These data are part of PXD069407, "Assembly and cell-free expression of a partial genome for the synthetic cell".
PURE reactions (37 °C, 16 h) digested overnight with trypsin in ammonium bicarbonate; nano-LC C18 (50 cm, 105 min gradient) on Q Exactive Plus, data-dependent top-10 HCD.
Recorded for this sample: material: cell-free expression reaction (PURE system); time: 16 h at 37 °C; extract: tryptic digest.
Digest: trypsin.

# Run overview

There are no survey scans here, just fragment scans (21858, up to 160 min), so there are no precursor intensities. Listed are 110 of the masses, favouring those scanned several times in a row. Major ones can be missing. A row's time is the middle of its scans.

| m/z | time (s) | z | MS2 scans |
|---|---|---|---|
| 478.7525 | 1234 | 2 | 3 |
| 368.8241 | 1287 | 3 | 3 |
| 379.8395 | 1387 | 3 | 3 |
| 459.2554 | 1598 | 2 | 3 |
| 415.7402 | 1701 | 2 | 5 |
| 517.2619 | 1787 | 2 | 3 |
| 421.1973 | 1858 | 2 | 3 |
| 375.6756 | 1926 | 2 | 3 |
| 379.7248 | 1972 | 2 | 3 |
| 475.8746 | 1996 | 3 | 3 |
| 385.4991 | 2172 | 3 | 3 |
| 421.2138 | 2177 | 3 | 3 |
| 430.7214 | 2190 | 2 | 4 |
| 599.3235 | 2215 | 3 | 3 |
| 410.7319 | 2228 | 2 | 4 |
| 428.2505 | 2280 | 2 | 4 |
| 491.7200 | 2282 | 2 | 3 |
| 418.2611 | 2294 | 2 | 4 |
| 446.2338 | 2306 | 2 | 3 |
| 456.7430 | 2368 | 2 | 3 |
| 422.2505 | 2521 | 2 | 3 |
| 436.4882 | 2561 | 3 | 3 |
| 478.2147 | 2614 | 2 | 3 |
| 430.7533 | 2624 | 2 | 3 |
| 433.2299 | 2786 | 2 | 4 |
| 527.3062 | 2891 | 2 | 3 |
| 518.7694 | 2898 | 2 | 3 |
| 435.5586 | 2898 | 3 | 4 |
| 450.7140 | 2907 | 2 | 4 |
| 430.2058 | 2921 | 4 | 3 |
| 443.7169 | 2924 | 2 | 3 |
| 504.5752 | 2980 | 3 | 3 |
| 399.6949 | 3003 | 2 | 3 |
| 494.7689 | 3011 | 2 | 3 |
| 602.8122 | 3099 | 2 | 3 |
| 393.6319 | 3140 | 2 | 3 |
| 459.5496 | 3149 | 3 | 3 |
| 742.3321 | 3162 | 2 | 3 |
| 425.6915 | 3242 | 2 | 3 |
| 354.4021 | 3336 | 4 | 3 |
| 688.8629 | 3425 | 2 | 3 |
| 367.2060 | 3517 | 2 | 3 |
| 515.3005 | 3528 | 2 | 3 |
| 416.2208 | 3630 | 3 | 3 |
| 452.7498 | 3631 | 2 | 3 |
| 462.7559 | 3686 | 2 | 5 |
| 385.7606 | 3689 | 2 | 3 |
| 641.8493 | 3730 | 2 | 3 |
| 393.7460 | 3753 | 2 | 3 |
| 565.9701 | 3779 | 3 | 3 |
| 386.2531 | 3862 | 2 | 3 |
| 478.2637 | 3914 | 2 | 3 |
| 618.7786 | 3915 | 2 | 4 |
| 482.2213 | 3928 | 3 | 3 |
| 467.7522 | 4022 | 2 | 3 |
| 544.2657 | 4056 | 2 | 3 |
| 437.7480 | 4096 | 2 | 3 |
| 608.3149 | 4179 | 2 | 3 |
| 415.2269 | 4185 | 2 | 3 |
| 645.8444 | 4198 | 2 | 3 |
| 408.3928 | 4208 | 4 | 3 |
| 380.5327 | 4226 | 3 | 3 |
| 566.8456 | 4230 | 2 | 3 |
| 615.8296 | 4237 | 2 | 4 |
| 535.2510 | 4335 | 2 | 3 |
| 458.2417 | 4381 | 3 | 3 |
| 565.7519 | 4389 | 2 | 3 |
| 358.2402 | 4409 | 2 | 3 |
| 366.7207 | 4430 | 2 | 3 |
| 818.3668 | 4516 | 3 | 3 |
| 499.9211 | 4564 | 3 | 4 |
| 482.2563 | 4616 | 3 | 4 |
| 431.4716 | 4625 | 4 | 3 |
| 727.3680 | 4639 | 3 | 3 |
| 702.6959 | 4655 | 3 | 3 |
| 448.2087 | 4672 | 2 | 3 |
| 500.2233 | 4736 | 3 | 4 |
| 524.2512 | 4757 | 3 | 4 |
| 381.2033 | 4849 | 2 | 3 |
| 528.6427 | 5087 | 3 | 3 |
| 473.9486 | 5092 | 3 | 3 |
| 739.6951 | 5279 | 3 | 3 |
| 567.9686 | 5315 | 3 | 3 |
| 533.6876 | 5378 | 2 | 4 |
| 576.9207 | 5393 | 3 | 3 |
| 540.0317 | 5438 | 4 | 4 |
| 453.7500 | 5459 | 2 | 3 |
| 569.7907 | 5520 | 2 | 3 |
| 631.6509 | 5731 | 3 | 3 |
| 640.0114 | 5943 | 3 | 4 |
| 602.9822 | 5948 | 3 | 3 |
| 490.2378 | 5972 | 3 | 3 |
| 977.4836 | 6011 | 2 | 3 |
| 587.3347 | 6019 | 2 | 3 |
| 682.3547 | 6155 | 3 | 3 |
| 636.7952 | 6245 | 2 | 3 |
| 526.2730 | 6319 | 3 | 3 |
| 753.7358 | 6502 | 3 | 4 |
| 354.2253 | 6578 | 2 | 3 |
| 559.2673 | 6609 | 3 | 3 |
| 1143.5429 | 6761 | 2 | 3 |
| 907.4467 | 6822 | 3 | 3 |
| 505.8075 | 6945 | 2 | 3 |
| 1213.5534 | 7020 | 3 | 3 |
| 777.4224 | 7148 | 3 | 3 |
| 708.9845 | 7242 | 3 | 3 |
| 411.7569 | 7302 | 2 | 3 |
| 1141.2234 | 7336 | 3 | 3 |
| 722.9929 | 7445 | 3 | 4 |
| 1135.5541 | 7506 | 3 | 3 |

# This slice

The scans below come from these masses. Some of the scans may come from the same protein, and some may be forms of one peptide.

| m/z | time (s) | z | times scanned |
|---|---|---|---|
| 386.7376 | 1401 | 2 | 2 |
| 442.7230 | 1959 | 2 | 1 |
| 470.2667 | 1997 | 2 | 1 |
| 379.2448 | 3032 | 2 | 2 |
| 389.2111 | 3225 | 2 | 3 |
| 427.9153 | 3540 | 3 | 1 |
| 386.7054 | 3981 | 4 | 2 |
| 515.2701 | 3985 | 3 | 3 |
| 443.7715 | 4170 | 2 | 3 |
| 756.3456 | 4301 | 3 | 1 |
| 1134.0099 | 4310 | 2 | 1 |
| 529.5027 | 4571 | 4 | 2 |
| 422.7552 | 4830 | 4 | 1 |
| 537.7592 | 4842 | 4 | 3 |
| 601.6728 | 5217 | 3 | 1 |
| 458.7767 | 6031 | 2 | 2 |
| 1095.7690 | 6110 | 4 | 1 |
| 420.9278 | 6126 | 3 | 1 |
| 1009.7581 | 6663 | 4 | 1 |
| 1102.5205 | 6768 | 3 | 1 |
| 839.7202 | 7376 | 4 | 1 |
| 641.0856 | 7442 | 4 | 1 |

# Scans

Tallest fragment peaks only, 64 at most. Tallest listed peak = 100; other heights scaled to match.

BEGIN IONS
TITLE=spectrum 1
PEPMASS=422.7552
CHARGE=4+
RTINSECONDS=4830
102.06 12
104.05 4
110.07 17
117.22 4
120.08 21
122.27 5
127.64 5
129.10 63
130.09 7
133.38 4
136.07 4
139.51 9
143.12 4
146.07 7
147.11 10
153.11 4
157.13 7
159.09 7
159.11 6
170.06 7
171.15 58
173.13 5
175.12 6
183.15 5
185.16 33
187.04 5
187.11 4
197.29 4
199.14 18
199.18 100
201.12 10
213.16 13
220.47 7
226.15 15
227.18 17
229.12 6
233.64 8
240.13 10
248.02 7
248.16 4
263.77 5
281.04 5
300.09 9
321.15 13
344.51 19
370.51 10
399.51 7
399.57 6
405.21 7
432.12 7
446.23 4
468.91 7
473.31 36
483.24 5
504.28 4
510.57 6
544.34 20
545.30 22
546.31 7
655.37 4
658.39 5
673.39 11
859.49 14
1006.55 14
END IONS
Assignments: 147.11 (y1) | 248.16 (y2) | 473.31 (y4) | 544.34 (y5) | 673.39 (y6) | 859.49 (y8) | 1006.55 (y9) | 227.18 (b2) | 129.10 (y1-H2O) | 130.09 (y1-NH3) | 655.37 (y6-H2O) | 199.18 (a2) | 405.21 (internal EKF) | 504.28 (internal VEKF) | 102.06 (E immonium) | 120.08 (F immonium)
Candidates, best first:
- LIVVEKFSVEAPKTK | 99%
From: Large ribosomal subunit protein uL4 (rplD, P60725, Escherichia coli)

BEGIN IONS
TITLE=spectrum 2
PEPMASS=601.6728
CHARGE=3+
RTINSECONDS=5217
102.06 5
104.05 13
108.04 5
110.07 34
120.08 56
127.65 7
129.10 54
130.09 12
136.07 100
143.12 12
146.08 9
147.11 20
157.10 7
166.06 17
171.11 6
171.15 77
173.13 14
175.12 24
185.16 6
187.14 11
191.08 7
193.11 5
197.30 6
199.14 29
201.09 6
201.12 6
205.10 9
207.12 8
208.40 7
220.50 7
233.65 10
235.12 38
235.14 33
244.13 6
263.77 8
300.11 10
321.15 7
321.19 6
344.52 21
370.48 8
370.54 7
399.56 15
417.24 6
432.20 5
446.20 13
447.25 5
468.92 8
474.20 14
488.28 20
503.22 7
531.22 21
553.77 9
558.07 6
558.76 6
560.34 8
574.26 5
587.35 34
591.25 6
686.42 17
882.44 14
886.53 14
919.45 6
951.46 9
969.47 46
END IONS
Assignments: 175.12 (y1) | 417.24 (y3) | 488.28 (y4) | 587.35 (y5) | 686.42 (y6) | 886.53 (y8) | 199.14 (b2) | 171.15 (a2) | 102.06 (E immonium) | 104.05 (M immonium)
Candidates, best first:
- VVSDKMEKSIVVAIER | 90%
From: Small ribosomal subunit protein uS17 (rpsQ, P0AG65, Escherichia coli)

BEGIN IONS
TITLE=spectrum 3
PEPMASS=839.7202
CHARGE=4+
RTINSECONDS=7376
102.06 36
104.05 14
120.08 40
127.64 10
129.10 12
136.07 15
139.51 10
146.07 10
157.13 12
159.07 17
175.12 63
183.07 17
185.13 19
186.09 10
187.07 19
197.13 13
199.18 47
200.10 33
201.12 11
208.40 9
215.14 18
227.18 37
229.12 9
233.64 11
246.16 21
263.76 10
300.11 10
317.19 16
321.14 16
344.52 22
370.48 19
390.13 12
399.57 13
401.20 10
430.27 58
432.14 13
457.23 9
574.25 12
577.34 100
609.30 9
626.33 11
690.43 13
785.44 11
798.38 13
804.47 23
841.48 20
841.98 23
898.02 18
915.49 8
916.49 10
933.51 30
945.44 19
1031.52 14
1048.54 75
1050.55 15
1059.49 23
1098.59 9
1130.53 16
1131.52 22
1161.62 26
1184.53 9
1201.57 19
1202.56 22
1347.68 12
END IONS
Assignments: 175.12 (y1) | 246.16 (y2) | 317.19 (y3) | 430.27 (y4) | 577.34 (y5) | 690.43 (y6) | 804.47 (y7) | 933.51 (y8) | 1048.54 (y9) | 1161.62 (y10) | 1347.68 (y12) | 227.18 (b2) | 841.48 (b15^2) | 898.02 (b16^2) | 915.49 (y8-H2O) | 916.49 (y8-NH3) | 1031.52 (y9-NH3) | 199.18 (a2) | 157.13 (internal LA-CO) | 159.07 (internal TG) | 185.13 (internal LA) | 187.07 (internal GE) | 197.13 (internal IT-H2O) | 201.12 (internal LD-CO) | 215.14 (internal IT) | 229.12 (internal LD) | 401.20 (internal ITGE) | 457.23 (internal LEDV) | 102.06 (E immonium) | 104.05 (M immonium) | 120.08 (F immonium) | 841.98 (b15^2 iso1)
Candidates, best first:
- LLAQKLKDMALEDVLIITGELDENLFLAAR | 90%
From: Large ribosomal subunit protein uL4 (rplD, P60725, Escherichia coli)
Another precursor seems to contribute: AQQNAIALMEEIAANFSYEMIR [z=3] - 200.10 (b2) | 626.33 (b6) | 798.38 (y6) | 945.44 (y7) | 1059.49 (y8) | 1130.53 (y9) | 1201.57 (y10)

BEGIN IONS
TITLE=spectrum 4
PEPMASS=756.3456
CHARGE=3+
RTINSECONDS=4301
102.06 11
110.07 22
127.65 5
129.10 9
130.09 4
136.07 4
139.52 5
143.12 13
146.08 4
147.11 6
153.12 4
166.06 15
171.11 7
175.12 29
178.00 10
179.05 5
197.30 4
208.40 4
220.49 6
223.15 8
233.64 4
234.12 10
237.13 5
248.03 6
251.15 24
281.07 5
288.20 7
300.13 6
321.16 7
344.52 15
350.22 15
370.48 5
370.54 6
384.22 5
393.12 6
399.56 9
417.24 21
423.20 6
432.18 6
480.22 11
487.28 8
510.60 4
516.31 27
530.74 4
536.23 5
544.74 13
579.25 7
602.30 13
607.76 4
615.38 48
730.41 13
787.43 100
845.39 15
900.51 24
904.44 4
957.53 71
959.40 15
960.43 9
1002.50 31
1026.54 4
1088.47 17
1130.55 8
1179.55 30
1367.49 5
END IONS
Assignments: 175.12 (y1) | 288.20 (y2) | 417.24 (y3) | 516.31 (y4) | 615.38 (y5) | 730.41 (y6) | 787.43 (y7) | 900.51 (y8) | 957.53 (y9) | 1179.55 (y10) | 959.40 (y16^2) | 251.15 (b2) | 350.22 (b3) | 487.28 (b4) | 602.30 (b5) | 845.39 (b7) | 423.20 (b7^2) | 480.22 (b8^2) | 1088.47 (b9) | 544.74 (b9^2) | 536.23 (b9-NH3^2) | 223.15 (a2) | 143.12 (internal GI-CO) | 171.11 (internal GI) | 237.13 (internal HV) | 393.12 (internal C[+119.0041]GI) | 102.06 (E immonium) | 110.07 (H immonium)
Candidates, best first:
- LHVHDENNEC[+119.0041]GIGDVVEIR | 90%
From: Small ribosomal subunit protein uS17 (rpsQ, P0AG65, Escherichia coli)

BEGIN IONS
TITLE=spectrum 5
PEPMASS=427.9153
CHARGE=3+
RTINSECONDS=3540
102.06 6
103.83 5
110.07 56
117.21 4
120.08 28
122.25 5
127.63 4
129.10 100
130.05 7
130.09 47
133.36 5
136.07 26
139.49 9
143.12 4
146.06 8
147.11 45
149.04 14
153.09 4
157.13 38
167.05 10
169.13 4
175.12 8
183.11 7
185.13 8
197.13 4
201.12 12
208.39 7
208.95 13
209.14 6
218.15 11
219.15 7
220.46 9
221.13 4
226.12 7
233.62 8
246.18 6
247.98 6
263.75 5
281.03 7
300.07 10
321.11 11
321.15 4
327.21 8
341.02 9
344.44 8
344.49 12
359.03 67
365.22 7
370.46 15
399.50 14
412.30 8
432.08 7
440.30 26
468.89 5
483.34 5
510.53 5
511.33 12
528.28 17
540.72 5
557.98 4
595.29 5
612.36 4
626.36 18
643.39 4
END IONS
Assignments: 147.11 (y1) | 218.15 (y2) | 365.22 (y3) | 183.11 (y3^2) | 528.28 (y4) | 327.21 (b3) | 440.30 (b4) | 511.33 (b5) | 626.36 (b6) | 129.10 (y1-H2O) | 130.09 (y1-NH3) | 201.12 (y2-NH3) | 120.08 (b2-NH3^2) | 412.30 (a4) | 483.34 (a5) | 136.07 (Y immonium)
Candidates, best first:
- RVALADKYFAK | 99%
From: Small ribosomal subunit protein uS14 (rpsN, P0AG61, Escherichia coli)

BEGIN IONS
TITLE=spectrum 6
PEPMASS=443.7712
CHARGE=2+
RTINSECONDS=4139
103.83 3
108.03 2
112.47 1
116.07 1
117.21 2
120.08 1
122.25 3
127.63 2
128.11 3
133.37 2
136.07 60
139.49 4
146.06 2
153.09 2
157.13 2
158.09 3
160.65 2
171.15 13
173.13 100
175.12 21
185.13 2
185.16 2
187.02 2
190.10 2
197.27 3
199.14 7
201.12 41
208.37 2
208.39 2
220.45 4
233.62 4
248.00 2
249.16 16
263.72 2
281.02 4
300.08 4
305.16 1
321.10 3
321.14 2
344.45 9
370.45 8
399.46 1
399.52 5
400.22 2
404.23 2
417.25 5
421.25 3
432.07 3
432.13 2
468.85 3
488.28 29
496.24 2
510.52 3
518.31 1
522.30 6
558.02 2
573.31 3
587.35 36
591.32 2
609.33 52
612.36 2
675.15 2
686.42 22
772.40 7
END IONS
Compared with scan 2, the neutral mass is about 916.47 Da lighter. Recurring here: that scan's y1, y3, y4, y5 and y6.
Assignments: 175.12 (y1) | 417.25 (y3) | 488.28 (y4) | 587.35 (y5) | 686.42 (y6) | 201.12 (b2) | 158.09 (y1-NH3) | 400.22 (y3-NH3) | 173.13 (a2) | 157.13 (internal AI-CO) | 171.15 (internal VV-CO) | 185.13 (internal AI) | 199.14 (internal VV)
Candidates, best first:
- SIVVAIER | 99%
From: Small ribosomal subunit protein uS17 (rpsQ, P0AG65, Escherichia coli)
Another precursor seems to contribute: LYSTVFR [z=2] - 421.25 (y3) | 522.30 (y4) | 609.33 (y5) | 772.40 (y6)

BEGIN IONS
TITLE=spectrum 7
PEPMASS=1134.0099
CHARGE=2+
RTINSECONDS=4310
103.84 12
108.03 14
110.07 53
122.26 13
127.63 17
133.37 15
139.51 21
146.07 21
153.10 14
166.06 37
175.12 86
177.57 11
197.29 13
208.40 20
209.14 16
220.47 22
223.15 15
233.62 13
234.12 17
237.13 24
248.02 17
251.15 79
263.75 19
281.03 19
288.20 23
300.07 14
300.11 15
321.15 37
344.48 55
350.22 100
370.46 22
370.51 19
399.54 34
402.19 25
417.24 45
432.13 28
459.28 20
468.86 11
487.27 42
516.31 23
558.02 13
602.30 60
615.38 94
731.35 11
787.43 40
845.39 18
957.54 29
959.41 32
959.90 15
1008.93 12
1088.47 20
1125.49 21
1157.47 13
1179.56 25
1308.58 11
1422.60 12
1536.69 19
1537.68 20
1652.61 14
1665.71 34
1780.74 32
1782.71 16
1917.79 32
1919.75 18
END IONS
The same neutral mass as scan 4, in a different charge state and at about the same time. Shared peaks include scan 4's y2, y3, y4, y5, y7, y9, y10 and y16^2.
Assignments: 175.12 (y1) | 288.20 (y2) | 417.24 (y3) | 516.31 (y4) | 615.38 (y5) | 787.43 (y7) | 957.54 (y9) | 1179.56 (y10) | 1308.58 (y11) | 1536.69 (y13) | 1665.71 (y14) | 1780.74 (y15) | 1917.79 (y16) | 959.41 (y16^2) | 1008.93 (y17^2) | 251.15 (b2) | 350.22 (b3) | 487.27 (b4) | 602.30 (b5) | 731.35 (b6) | 845.39 (b7) | 1088.47 (b9) | 1652.61 (b14) | 223.15 (a2) | 459.28 (a4) | 1125.49 (precursor-NH3^2) | 209.14 (internal HV-CO) | 237.13 (internal HV) | 110.07 (H immonium) | 1537.68 (y13 iso1)
Candidates, best first:
- LHVHDENNEC[+119.0041]GIGDVVEIR | 90%
From: Small ribosomal subunit protein uS17 (rpsQ, P0AG65, Escherichia coli)

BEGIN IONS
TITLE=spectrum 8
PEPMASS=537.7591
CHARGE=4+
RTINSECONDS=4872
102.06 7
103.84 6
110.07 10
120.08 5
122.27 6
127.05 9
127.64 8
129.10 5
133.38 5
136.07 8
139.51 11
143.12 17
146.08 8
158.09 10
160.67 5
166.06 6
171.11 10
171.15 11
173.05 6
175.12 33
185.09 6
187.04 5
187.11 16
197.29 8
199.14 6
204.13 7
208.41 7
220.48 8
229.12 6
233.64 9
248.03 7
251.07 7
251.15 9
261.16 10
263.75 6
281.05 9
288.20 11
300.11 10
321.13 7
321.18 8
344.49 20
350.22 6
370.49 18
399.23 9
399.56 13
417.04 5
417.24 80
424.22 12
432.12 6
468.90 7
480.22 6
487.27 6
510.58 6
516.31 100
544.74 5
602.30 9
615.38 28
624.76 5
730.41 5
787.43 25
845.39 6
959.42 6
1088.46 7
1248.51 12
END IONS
Relative to scan 7, this peptide measures about 119.00 Da lighter. Recurring here: that scan's b7, b9, y1, y2, y3, y4, y5 and y7.
Assignments: 175.12 (y1) | 288.20 (y2) | 417.24 (y3) | 516.31 (y4) | 615.38 (y5) | 730.41 (y6) | 787.43 (y7) | 251.15 (b2) | 350.22 (b3) | 487.27 (b4) | 602.30 (b5) | 845.39 (b7) | 959.42 (b8) | 480.22 (b8^2) | 1088.46 (b9) | 544.74 (b9^2) | 1248.51 (b11) | 624.76 (b11^2) | 158.09 (y1-NH3) | 399.23 (y3-H2O) | 143.12 (internal GI-CO) | 171.11 (internal GI) | 171.15 (internal VV-CO) | 173.05 (internal GD) | 199.14 (internal VV) | 229.12 (internal VE) | 102.06 (E immonium) | 110.07 (H immonium)
Candidates, best first:
- LHVHDENNECGIGDVVEIR | 99%
From: Small ribosomal subunit protein uS17 (rpsQ, P0AG65, Escherichia coli)

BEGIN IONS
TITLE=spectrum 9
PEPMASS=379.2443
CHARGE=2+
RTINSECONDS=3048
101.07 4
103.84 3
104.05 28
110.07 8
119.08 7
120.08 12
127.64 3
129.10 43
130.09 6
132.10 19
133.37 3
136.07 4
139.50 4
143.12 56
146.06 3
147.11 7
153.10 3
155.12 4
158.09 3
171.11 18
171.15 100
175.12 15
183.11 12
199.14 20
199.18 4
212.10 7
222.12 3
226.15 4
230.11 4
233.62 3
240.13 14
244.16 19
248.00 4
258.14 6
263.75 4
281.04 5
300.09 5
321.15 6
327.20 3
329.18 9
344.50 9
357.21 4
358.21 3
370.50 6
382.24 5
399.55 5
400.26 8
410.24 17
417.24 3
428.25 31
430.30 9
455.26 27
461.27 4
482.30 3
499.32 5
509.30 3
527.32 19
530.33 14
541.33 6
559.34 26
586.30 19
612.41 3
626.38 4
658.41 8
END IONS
Assignments: 132.10 (y1) | 430.30 (y4) | 559.34 (y5) | 658.41 (y6) | 199.14 (b2) | 527.32 (b5) | 626.38 (b6) | 541.33 (y5-H2O) | 509.30 (b5-H2O) | 171.15 (a2) | 499.32 (a5) | 329.18 (internal EKA) | 357.21 (internal VEK) | 428.25 (internal VEKA)
Candidates, best first:
- VVEKAVL | 98%
From: Small ribosomal subunit protein uS17 (rpsQ, P0AG65, Escherichia coli)

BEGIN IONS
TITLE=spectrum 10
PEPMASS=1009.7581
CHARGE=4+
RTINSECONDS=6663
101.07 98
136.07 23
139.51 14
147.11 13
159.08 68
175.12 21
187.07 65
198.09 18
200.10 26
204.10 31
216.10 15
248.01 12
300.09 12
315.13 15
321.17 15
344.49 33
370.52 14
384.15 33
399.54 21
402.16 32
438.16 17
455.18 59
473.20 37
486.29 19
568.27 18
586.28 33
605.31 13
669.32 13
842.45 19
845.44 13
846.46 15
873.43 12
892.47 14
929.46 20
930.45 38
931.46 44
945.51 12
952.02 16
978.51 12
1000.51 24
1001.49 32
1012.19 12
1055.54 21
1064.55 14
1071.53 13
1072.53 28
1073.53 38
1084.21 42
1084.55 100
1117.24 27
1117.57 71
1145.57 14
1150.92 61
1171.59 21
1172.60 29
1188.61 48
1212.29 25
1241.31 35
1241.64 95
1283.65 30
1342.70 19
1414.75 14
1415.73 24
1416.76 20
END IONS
Assignments: 175.12 (y1) | 842.45 (y16^2) | 978.51 (y27^3) | 1012.19 (y28^3) | 1084.21 (y30^3) | 1117.24 (y31^3) | 1150.92 (y32^3) | 1188.61 (y33^3) | 1212.29 (y34^3) | 1241.31 (y35^3) | 187.07 (b2) | 315.13 (b3) | 402.16 (b4) | 473.20 (b5) | 586.28 (b6) | 873.43 (b9) | 384.15 (b4-H2O) | 455.18 (b5-H2O) | 568.27 (b6-H2O) | 669.32 (b7-H2O) | 159.08 (a2) | 200.10 (internal AAG) | 101.07 (Q immonium) | 136.07 (Y immonium) | 1084.55 (y30^3 iso1) | 1117.57 (y31^3 iso1) | 1241.64 (y35^3 iso1)
Candidates, best first:
- DAQSALTVSETTFGRDFNEALVHQVVVAYAAGARQGTR | 90%
From: Large ribosomal subunit protein uL4 (rplD, P60725, Escherichia coli)

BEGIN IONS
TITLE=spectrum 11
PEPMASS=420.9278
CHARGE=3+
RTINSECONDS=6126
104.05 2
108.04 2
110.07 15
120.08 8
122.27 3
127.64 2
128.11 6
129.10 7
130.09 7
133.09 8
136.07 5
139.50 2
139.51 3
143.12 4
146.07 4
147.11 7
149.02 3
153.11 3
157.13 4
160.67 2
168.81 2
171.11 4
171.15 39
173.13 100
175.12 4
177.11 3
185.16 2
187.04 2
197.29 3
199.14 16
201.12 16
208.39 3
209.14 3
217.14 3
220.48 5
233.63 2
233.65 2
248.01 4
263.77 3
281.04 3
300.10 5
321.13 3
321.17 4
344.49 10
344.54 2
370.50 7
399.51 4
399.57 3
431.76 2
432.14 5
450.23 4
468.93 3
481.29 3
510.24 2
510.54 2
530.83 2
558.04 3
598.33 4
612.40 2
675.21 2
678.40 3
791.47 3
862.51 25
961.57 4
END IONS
Compared with scan 6, this peptide measures about 374.23 Da heavier. The peaks in common include that scan's b2. Moved by the same mass: scan 6's y3 to 791.47 (y6 here), y4 to 862.51 (y7 here), y5 to 961.57 (y8 here).
Assignments: 147.11 (y1) | 678.40 (y5) | 791.47 (y6) | 862.51 (y7) | 431.76 (y7^2) | 961.57 (y8) | 481.29 (y8^2) | 530.83 (y9^2) | 201.12 (b2) | 129.10 (y1-H2O) | 130.09 (y1-NH3) | 173.13 (a2) | 143.12 (internal VA-CO) | 171.11 (internal VA) | 171.15 (internal VV-CO) | 199.14 (internal VV) | 120.08 (F immonium)
Candidates, best first:
- SIVVAIERFVK | 99%
From: Small ribosomal subunit protein uS17 (rpsQ, P0AG65, Escherichia coli)

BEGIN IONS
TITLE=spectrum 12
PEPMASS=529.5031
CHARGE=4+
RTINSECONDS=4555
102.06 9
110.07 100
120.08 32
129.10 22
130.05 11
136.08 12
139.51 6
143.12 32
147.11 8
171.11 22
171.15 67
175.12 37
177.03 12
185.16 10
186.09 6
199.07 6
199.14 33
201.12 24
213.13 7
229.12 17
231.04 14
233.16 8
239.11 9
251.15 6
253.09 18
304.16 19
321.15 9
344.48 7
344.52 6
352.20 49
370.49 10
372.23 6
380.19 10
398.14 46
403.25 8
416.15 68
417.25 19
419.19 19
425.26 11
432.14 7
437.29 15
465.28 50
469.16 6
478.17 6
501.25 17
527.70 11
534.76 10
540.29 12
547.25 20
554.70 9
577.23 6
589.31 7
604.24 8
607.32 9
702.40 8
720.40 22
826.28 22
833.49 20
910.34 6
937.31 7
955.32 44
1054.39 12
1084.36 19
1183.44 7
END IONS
Assignments: no assignments
Candidates, best first: no confident match

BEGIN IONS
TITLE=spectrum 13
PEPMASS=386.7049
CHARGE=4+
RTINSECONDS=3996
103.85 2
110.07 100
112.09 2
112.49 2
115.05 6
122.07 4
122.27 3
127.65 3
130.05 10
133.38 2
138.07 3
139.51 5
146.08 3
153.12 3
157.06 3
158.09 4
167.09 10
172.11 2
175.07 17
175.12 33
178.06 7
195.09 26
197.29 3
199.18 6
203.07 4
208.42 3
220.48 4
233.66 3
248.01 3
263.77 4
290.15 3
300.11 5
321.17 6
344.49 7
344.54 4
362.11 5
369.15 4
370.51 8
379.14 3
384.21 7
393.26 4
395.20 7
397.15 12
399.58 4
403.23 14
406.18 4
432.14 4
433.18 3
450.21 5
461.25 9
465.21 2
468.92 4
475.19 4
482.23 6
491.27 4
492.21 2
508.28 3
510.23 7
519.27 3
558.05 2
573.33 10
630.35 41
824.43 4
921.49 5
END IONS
Assignments: 175.12 (y1) | 290.15 (y2) | 403.23 (y3) | 573.33 (y5) | 630.35 (y6) | 384.21 (y7^2) | 824.43 (y8) | 921.49 (y9) | 461.25 (y9^2) | 203.07 (b2) | 397.15 (b4) | 510.23 (b5) | 158.09 (y1-NH3) | 379.14 (b4-H2O) | 492.21 (b5-H2O) | 175.07 (a2) | 482.23 (a5) | 115.05 (internal GG) | 167.09 (internal GH-CO) | 195.09 (internal GH) | 395.20 (internal SGHL) | 406.18 (internal PGHGG) | 519.27 (internal PGHGGI) | 110.07 (H immonium) | 112.09 (R-NH3 immonium)
Candidates, best first:
- DSGHLIPGHGGILDR | 99%
From: Phosphatidate cytidylyltransferase (cdsA, P0ABG2, Escherichia coli)

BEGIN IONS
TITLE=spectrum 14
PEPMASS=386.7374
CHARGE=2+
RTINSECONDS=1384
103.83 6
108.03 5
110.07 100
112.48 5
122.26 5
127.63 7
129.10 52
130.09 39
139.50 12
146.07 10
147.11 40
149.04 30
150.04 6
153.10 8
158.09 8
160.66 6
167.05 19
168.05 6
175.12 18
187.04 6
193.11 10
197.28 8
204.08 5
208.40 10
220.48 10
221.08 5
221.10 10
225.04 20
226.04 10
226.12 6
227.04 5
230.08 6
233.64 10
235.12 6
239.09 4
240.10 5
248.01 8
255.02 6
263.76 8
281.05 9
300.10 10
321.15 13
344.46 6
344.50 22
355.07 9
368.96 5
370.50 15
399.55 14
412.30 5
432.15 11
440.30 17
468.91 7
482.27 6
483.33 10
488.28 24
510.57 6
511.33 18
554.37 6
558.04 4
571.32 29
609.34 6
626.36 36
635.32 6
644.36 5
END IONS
Relative to scan 5, this peptide measures about 509.26 Da lighter. Recurring here: that scan's b4, b5, b6 and y1.
Assignments: 147.11 (y1) | 440.30 (b4) | 511.33 (b5) | 626.36 (b6) | 129.10 (y1-H2O) | 130.09 (y1-NH3) | 609.34 (b6-NH3)
Candidates, best first:
- RVALADK | 95%
From: Small ribosomal subunit protein uS14 (rpsN, P0AG61, Escherichia coli)

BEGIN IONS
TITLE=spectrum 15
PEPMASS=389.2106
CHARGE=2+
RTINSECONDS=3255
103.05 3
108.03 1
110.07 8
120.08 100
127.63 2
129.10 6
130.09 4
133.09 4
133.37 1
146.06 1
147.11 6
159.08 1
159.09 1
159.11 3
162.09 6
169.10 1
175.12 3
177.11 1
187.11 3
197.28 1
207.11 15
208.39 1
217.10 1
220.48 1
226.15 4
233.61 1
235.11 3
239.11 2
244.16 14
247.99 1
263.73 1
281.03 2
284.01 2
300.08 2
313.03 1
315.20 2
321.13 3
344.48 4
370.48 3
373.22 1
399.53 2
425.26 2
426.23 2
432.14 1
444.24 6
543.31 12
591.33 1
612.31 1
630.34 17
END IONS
Assignments: 147.11 (y1) | 244.16 (y2) | 315.20 (y3) | 444.24 (y4) | 543.31 (y5) | 630.34 (y6) | 235.11 (b2) | 129.10 (y1-H2O) | 130.09 (y1-NH3) | 226.15 (y2-H2O) | 426.23 (y4-H2O) | 217.10 (b2-H2O) | 207.11 (a2) | 159.11 (internal SV-CO) | 169.10 (internal AP) | 187.11 (internal SV) | 120.08 (F immonium)
Candidates, best first:
- FSVEAPK | 99%
From: Large ribosomal subunit protein uL4 (rplD, P60725, Escherichia coli)

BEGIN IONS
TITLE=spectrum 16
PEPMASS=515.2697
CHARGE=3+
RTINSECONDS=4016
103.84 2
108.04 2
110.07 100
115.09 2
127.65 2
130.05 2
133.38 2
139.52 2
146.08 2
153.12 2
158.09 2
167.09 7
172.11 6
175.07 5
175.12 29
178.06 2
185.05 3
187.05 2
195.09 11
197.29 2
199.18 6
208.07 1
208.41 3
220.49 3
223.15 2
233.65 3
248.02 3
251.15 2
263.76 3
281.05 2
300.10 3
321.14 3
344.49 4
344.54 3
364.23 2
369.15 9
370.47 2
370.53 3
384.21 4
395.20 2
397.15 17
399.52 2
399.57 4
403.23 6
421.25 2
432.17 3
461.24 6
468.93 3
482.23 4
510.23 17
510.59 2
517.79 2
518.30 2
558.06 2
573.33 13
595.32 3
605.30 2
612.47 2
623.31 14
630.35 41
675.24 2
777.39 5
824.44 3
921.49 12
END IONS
Same neutral mass as scan 13, in a different charge state and at about the same time. Recurring here: scan 13's y1, y3, y5, y6, y7^2, y8, y9 and y9^2.
Assignments: 175.12 (y1) | 403.23 (y3) | 573.33 (y5) | 630.35 (y6) | 384.21 (y7^2) | 824.44 (y8) | 921.49 (y9) | 461.24 (y9^2) | 517.79 (y10^2) | 397.15 (b4) | 510.23 (b5) | 623.31 (b6) | 777.39 (b8) | 158.09 (y1-NH3) | 185.05 (b2-H2O) | 605.30 (b6-H2O) | 175.07 (a2) | 369.15 (a4) | 482.23 (a5) | 595.32 (a6) | 167.09 (internal GH-CO) | 195.09 (internal GH) | 223.15 (internal HL-CO) | 251.15 (internal HL) | 364.23 (internal HLI) | 395.20 (internal SGHL) | 421.25 (internal GHLI) | 110.07 (H immonium)
Candidates, best first:
- DSGHLIPGHGGILDR | 99%
From: Phosphatidate cytidylyltransferase (cdsA, P0ABG2, Escherichia coli)

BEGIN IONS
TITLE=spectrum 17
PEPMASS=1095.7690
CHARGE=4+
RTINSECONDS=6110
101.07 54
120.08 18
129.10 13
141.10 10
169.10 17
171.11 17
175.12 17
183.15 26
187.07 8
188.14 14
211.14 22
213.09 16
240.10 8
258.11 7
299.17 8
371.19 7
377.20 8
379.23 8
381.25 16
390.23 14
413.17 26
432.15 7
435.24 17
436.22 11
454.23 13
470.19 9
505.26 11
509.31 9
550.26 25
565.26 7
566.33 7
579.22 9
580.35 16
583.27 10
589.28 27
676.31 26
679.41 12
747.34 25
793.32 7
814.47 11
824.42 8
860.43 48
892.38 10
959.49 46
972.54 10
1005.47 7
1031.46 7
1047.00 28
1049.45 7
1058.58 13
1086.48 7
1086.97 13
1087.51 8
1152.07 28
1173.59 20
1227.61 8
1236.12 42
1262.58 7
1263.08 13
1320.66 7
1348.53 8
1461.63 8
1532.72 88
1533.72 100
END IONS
Assignments: no assignments
Candidates, best first: no confident match

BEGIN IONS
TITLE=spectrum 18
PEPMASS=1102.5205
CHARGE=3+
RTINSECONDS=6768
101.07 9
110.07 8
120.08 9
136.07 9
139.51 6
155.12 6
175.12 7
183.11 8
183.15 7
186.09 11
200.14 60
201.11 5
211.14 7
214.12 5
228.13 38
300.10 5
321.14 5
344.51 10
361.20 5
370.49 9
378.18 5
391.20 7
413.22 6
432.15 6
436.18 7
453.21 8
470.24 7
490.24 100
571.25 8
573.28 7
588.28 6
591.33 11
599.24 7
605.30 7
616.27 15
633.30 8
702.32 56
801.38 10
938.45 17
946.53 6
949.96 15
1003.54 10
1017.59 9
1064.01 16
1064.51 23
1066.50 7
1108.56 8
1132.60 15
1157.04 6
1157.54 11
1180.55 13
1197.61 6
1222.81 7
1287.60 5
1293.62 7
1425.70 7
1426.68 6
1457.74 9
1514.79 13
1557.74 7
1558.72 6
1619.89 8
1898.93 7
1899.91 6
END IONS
Assignments: 175.12 (y1) | 361.20 (y2) | 573.28 (y4) | 1064.01 (y17^2) | 1157.04 (y18^2) | 1287.60 (y20^2) | 1064.51 (y26^3) | 228.13 (b2) | 413.22 (b4) | 470.24 (b5) | 633.30 (b6) | 453.21 (b5-NH3) | 616.27 (b6-NH3) | 200.14 (a2) | 605.30 (a6) | 391.20 (internal YLN) | 101.07 (Q immonium) | 110.07 (H immonium) | 120.08 (F immonium) | 136.07 (Y immonium) | 1157.54 (y18^2 iso1)
Candidates, best first:
- NLGQGYVNFWEPMPLMTYLNQHVPDWR | 40%

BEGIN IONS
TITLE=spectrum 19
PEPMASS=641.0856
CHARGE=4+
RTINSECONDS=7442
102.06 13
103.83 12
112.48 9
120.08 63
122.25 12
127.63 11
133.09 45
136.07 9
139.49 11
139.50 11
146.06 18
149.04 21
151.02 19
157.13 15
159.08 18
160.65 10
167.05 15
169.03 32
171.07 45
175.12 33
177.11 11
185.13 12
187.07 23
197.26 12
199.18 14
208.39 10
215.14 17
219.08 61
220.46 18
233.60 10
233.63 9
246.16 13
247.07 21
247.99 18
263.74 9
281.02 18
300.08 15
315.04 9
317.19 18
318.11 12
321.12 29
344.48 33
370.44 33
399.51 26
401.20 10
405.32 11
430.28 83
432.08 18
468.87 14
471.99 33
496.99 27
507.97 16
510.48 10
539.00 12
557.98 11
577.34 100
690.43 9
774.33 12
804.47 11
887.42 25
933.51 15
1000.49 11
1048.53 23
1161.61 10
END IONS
Relative to scan 3, this peptide measures about 794.54 Da lighter. Shared peaks include scan 3's y3, y4, y5, y6, y7, y8, y9 and y10.
Assignments: 175.12 (y1) | 246.16 (y2) | 317.19 (y3) | 430.28 (y4) | 577.34 (y5) | 690.43 (y6) | 804.47 (y7) | 933.51 (y8) | 1048.53 (y9) | 1161.61 (y10) | 247.07 (b2) | 318.11 (b3) | 774.33 (b7) | 887.42 (b8) | 1000.49 (b9) | 219.08 (a2) | 401.20 (internal ITGE) | 102.06 (E immonium) | 120.08 (F immonium)
Candidates, best first:
- DMALEDVLIITGELDENLFLAAR | 99%
From: Large ribosomal subunit protein uL4 (rplD, P60725, Escherichia coli)

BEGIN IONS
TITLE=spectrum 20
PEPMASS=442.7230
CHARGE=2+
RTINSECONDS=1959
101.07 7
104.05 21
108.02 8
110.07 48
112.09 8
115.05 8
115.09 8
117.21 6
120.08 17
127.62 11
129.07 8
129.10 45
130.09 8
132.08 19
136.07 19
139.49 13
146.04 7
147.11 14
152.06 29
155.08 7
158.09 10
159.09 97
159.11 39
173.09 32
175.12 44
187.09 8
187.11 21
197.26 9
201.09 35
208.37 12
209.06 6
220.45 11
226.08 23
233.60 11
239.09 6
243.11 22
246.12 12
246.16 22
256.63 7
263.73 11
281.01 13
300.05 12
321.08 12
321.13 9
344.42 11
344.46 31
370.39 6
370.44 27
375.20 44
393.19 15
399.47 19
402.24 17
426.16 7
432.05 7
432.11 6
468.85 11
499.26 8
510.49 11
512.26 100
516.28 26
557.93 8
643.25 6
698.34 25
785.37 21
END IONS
Assignments: 175.12 (y1) | 246.16 (y2) | 375.20 (y3) | 512.26 (y4) | 256.63 (y4^2) | 698.34 (y5) | 785.37 (y6) | 393.19 (y6^2) | 187.11 (b2) | 158.09 (y1-NH3) | 159.11 (a2) | 173.09 (internal EA-CO) | 201.09 (internal EA) | 110.07 (H immonium) | 112.09 (R-NH3 immonium) | 159.09 (W immonium)
Candidates, best first:
- VSWHEAR | 99%
From: Threonine--tRNA ligase (thrS, Q8XE27, Escherichia coli)

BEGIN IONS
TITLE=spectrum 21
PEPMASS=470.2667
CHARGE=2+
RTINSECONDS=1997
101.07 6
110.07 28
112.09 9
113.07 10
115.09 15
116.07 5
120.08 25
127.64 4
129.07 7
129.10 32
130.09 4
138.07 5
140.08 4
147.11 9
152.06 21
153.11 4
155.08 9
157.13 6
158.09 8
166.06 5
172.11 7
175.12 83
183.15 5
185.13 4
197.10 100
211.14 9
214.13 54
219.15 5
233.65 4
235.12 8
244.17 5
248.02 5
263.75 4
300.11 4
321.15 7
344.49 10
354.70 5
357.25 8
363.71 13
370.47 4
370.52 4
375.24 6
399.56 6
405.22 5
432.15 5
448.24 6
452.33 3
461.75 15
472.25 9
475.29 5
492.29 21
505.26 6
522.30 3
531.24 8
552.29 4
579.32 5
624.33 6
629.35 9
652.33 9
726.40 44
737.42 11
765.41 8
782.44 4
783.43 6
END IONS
Assignments: 175.12 (y1) | 492.29 (y4) | 629.35 (y5) | 726.40 (y6) | 363.71 (y6^2) | 214.13 (b2) | 448.24 (b4) | 505.26 (b5) | 652.33 (b6) | 765.41 (b7) | 158.09 (y1-NH3) | 197.10 (b2-NH3) | 624.33 (a6) | 737.42 (a7) | 461.75 (precursor-NH3^2) | 235.12 (internal PH) | 552.29 (internal PHGFL) | 110.07 (H immonium) | 112.09 (R-NH3 immonium) | 120.08 (F immonium)
Candidates, best first:
- GRPHGFLR | 99%
From: Small ribosomal subunit protein uS14 (rpsN, P0AG61, Escherichia coli)

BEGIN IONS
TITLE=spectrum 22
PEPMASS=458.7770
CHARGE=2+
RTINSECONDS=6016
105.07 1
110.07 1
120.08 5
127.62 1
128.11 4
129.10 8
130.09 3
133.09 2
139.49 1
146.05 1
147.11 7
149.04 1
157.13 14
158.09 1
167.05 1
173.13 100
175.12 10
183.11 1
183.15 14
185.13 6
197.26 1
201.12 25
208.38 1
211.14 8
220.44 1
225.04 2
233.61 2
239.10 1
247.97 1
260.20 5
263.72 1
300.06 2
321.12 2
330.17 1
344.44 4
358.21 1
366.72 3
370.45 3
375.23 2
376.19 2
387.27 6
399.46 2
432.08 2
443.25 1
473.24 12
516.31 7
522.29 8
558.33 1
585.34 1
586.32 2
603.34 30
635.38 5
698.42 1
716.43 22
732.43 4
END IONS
Assignments: 175.12 (y1) | 387.27 (y3) | 516.31 (y4) | 603.34 (y5) | 716.43 (y6) | 201.12 (b2) | 158.09 (y1-NH3) | 585.34 (y5-H2O) | 586.32 (y5-NH3) | 698.42 (y6-H2O) | 183.11 (b2-H2O) | 173.13 (a2) | 330.17 (internal LSE) | 443.25 (internal ILSE)
Candidates, best first:
- SILSELVR | 99%
From: Large ribosomal subunit protein uL4 (rplD, P60725, Escherichia coli)

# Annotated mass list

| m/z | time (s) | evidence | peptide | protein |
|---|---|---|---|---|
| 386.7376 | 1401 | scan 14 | RVALADK | rpsN |
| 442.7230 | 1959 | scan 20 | VSWHEAR | thrS |
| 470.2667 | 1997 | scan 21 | GRPHGFLR | rpsN |
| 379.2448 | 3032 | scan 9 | VVEKAVL | rpsQ |
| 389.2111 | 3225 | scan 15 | FSVEAPK | rplD |
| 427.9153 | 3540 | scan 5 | RVALADKYFAK | rpsN |
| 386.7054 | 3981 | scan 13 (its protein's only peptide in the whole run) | DSGHLIPGHGGILDR | cdsA (rests on one peptide) |
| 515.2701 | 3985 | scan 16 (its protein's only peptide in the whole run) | DSGHLIPGHGGILDR | cdsA (rests on one peptide) |
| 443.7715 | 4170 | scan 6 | SIVVAIER | rpsQ |
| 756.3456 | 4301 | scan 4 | LHVHDENNEC[+119.0041]GIGDVVEIR | rpsQ |
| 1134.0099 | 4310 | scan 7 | LHVHDENNEC[+119.0041]GIGDVVEIR | rpsQ |
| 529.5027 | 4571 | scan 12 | unassigned | - |
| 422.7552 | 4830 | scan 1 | LIVVEKFSVEAPKTK | rplD |
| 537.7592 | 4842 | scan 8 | LHVHDENNECGIGDVVEIR | rpsQ |
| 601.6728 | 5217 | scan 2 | VVSDKMEKSIVVAIER | rpsQ |
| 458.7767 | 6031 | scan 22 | SILSELVR | rplD |
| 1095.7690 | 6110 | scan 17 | unassigned | - |
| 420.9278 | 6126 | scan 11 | SIVVAIERFVK | rpsQ |
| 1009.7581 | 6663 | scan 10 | DAQSALTVSETTFGRDFNEALVHQVVVAYAAGARQGTR | rplD |
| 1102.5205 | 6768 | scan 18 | NLGQGYVNFWEPMPLMTYLNQHVPDWR (only a guess) | - |
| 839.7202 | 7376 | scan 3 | LLAQKLKDMALEDVLIITGELDENLFLAAR | rplD |
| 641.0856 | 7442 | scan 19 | DMALEDVLIITGELDENLFLAAR | rplD |

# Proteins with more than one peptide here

- Scans 1, 3, 10, 15, 19 and 22: 6 peptides of Large ribosomal subunit protein uL4 (rplD, P60725, Escherichia coli). These scans cover residues 7-44, 107-114 and 118-162 of its 201 residues.
- Scans 2, 4, 6, 7, 8, 9 and 11: 5 peptides of Small ribosomal subunit protein uS17 (rpsQ, P0AG65, Escherichia coli). These scans cover residues 12-30, 44-62 and 78-84 of its 84 residues.
- Scans 5, 14 and 21: 3 peptides of Small ribosomal subunit protein uS14 (rpsN, P0AG61, Escherichia coli). These scans cover residues 13-23 and 68-75 of its 101 residues.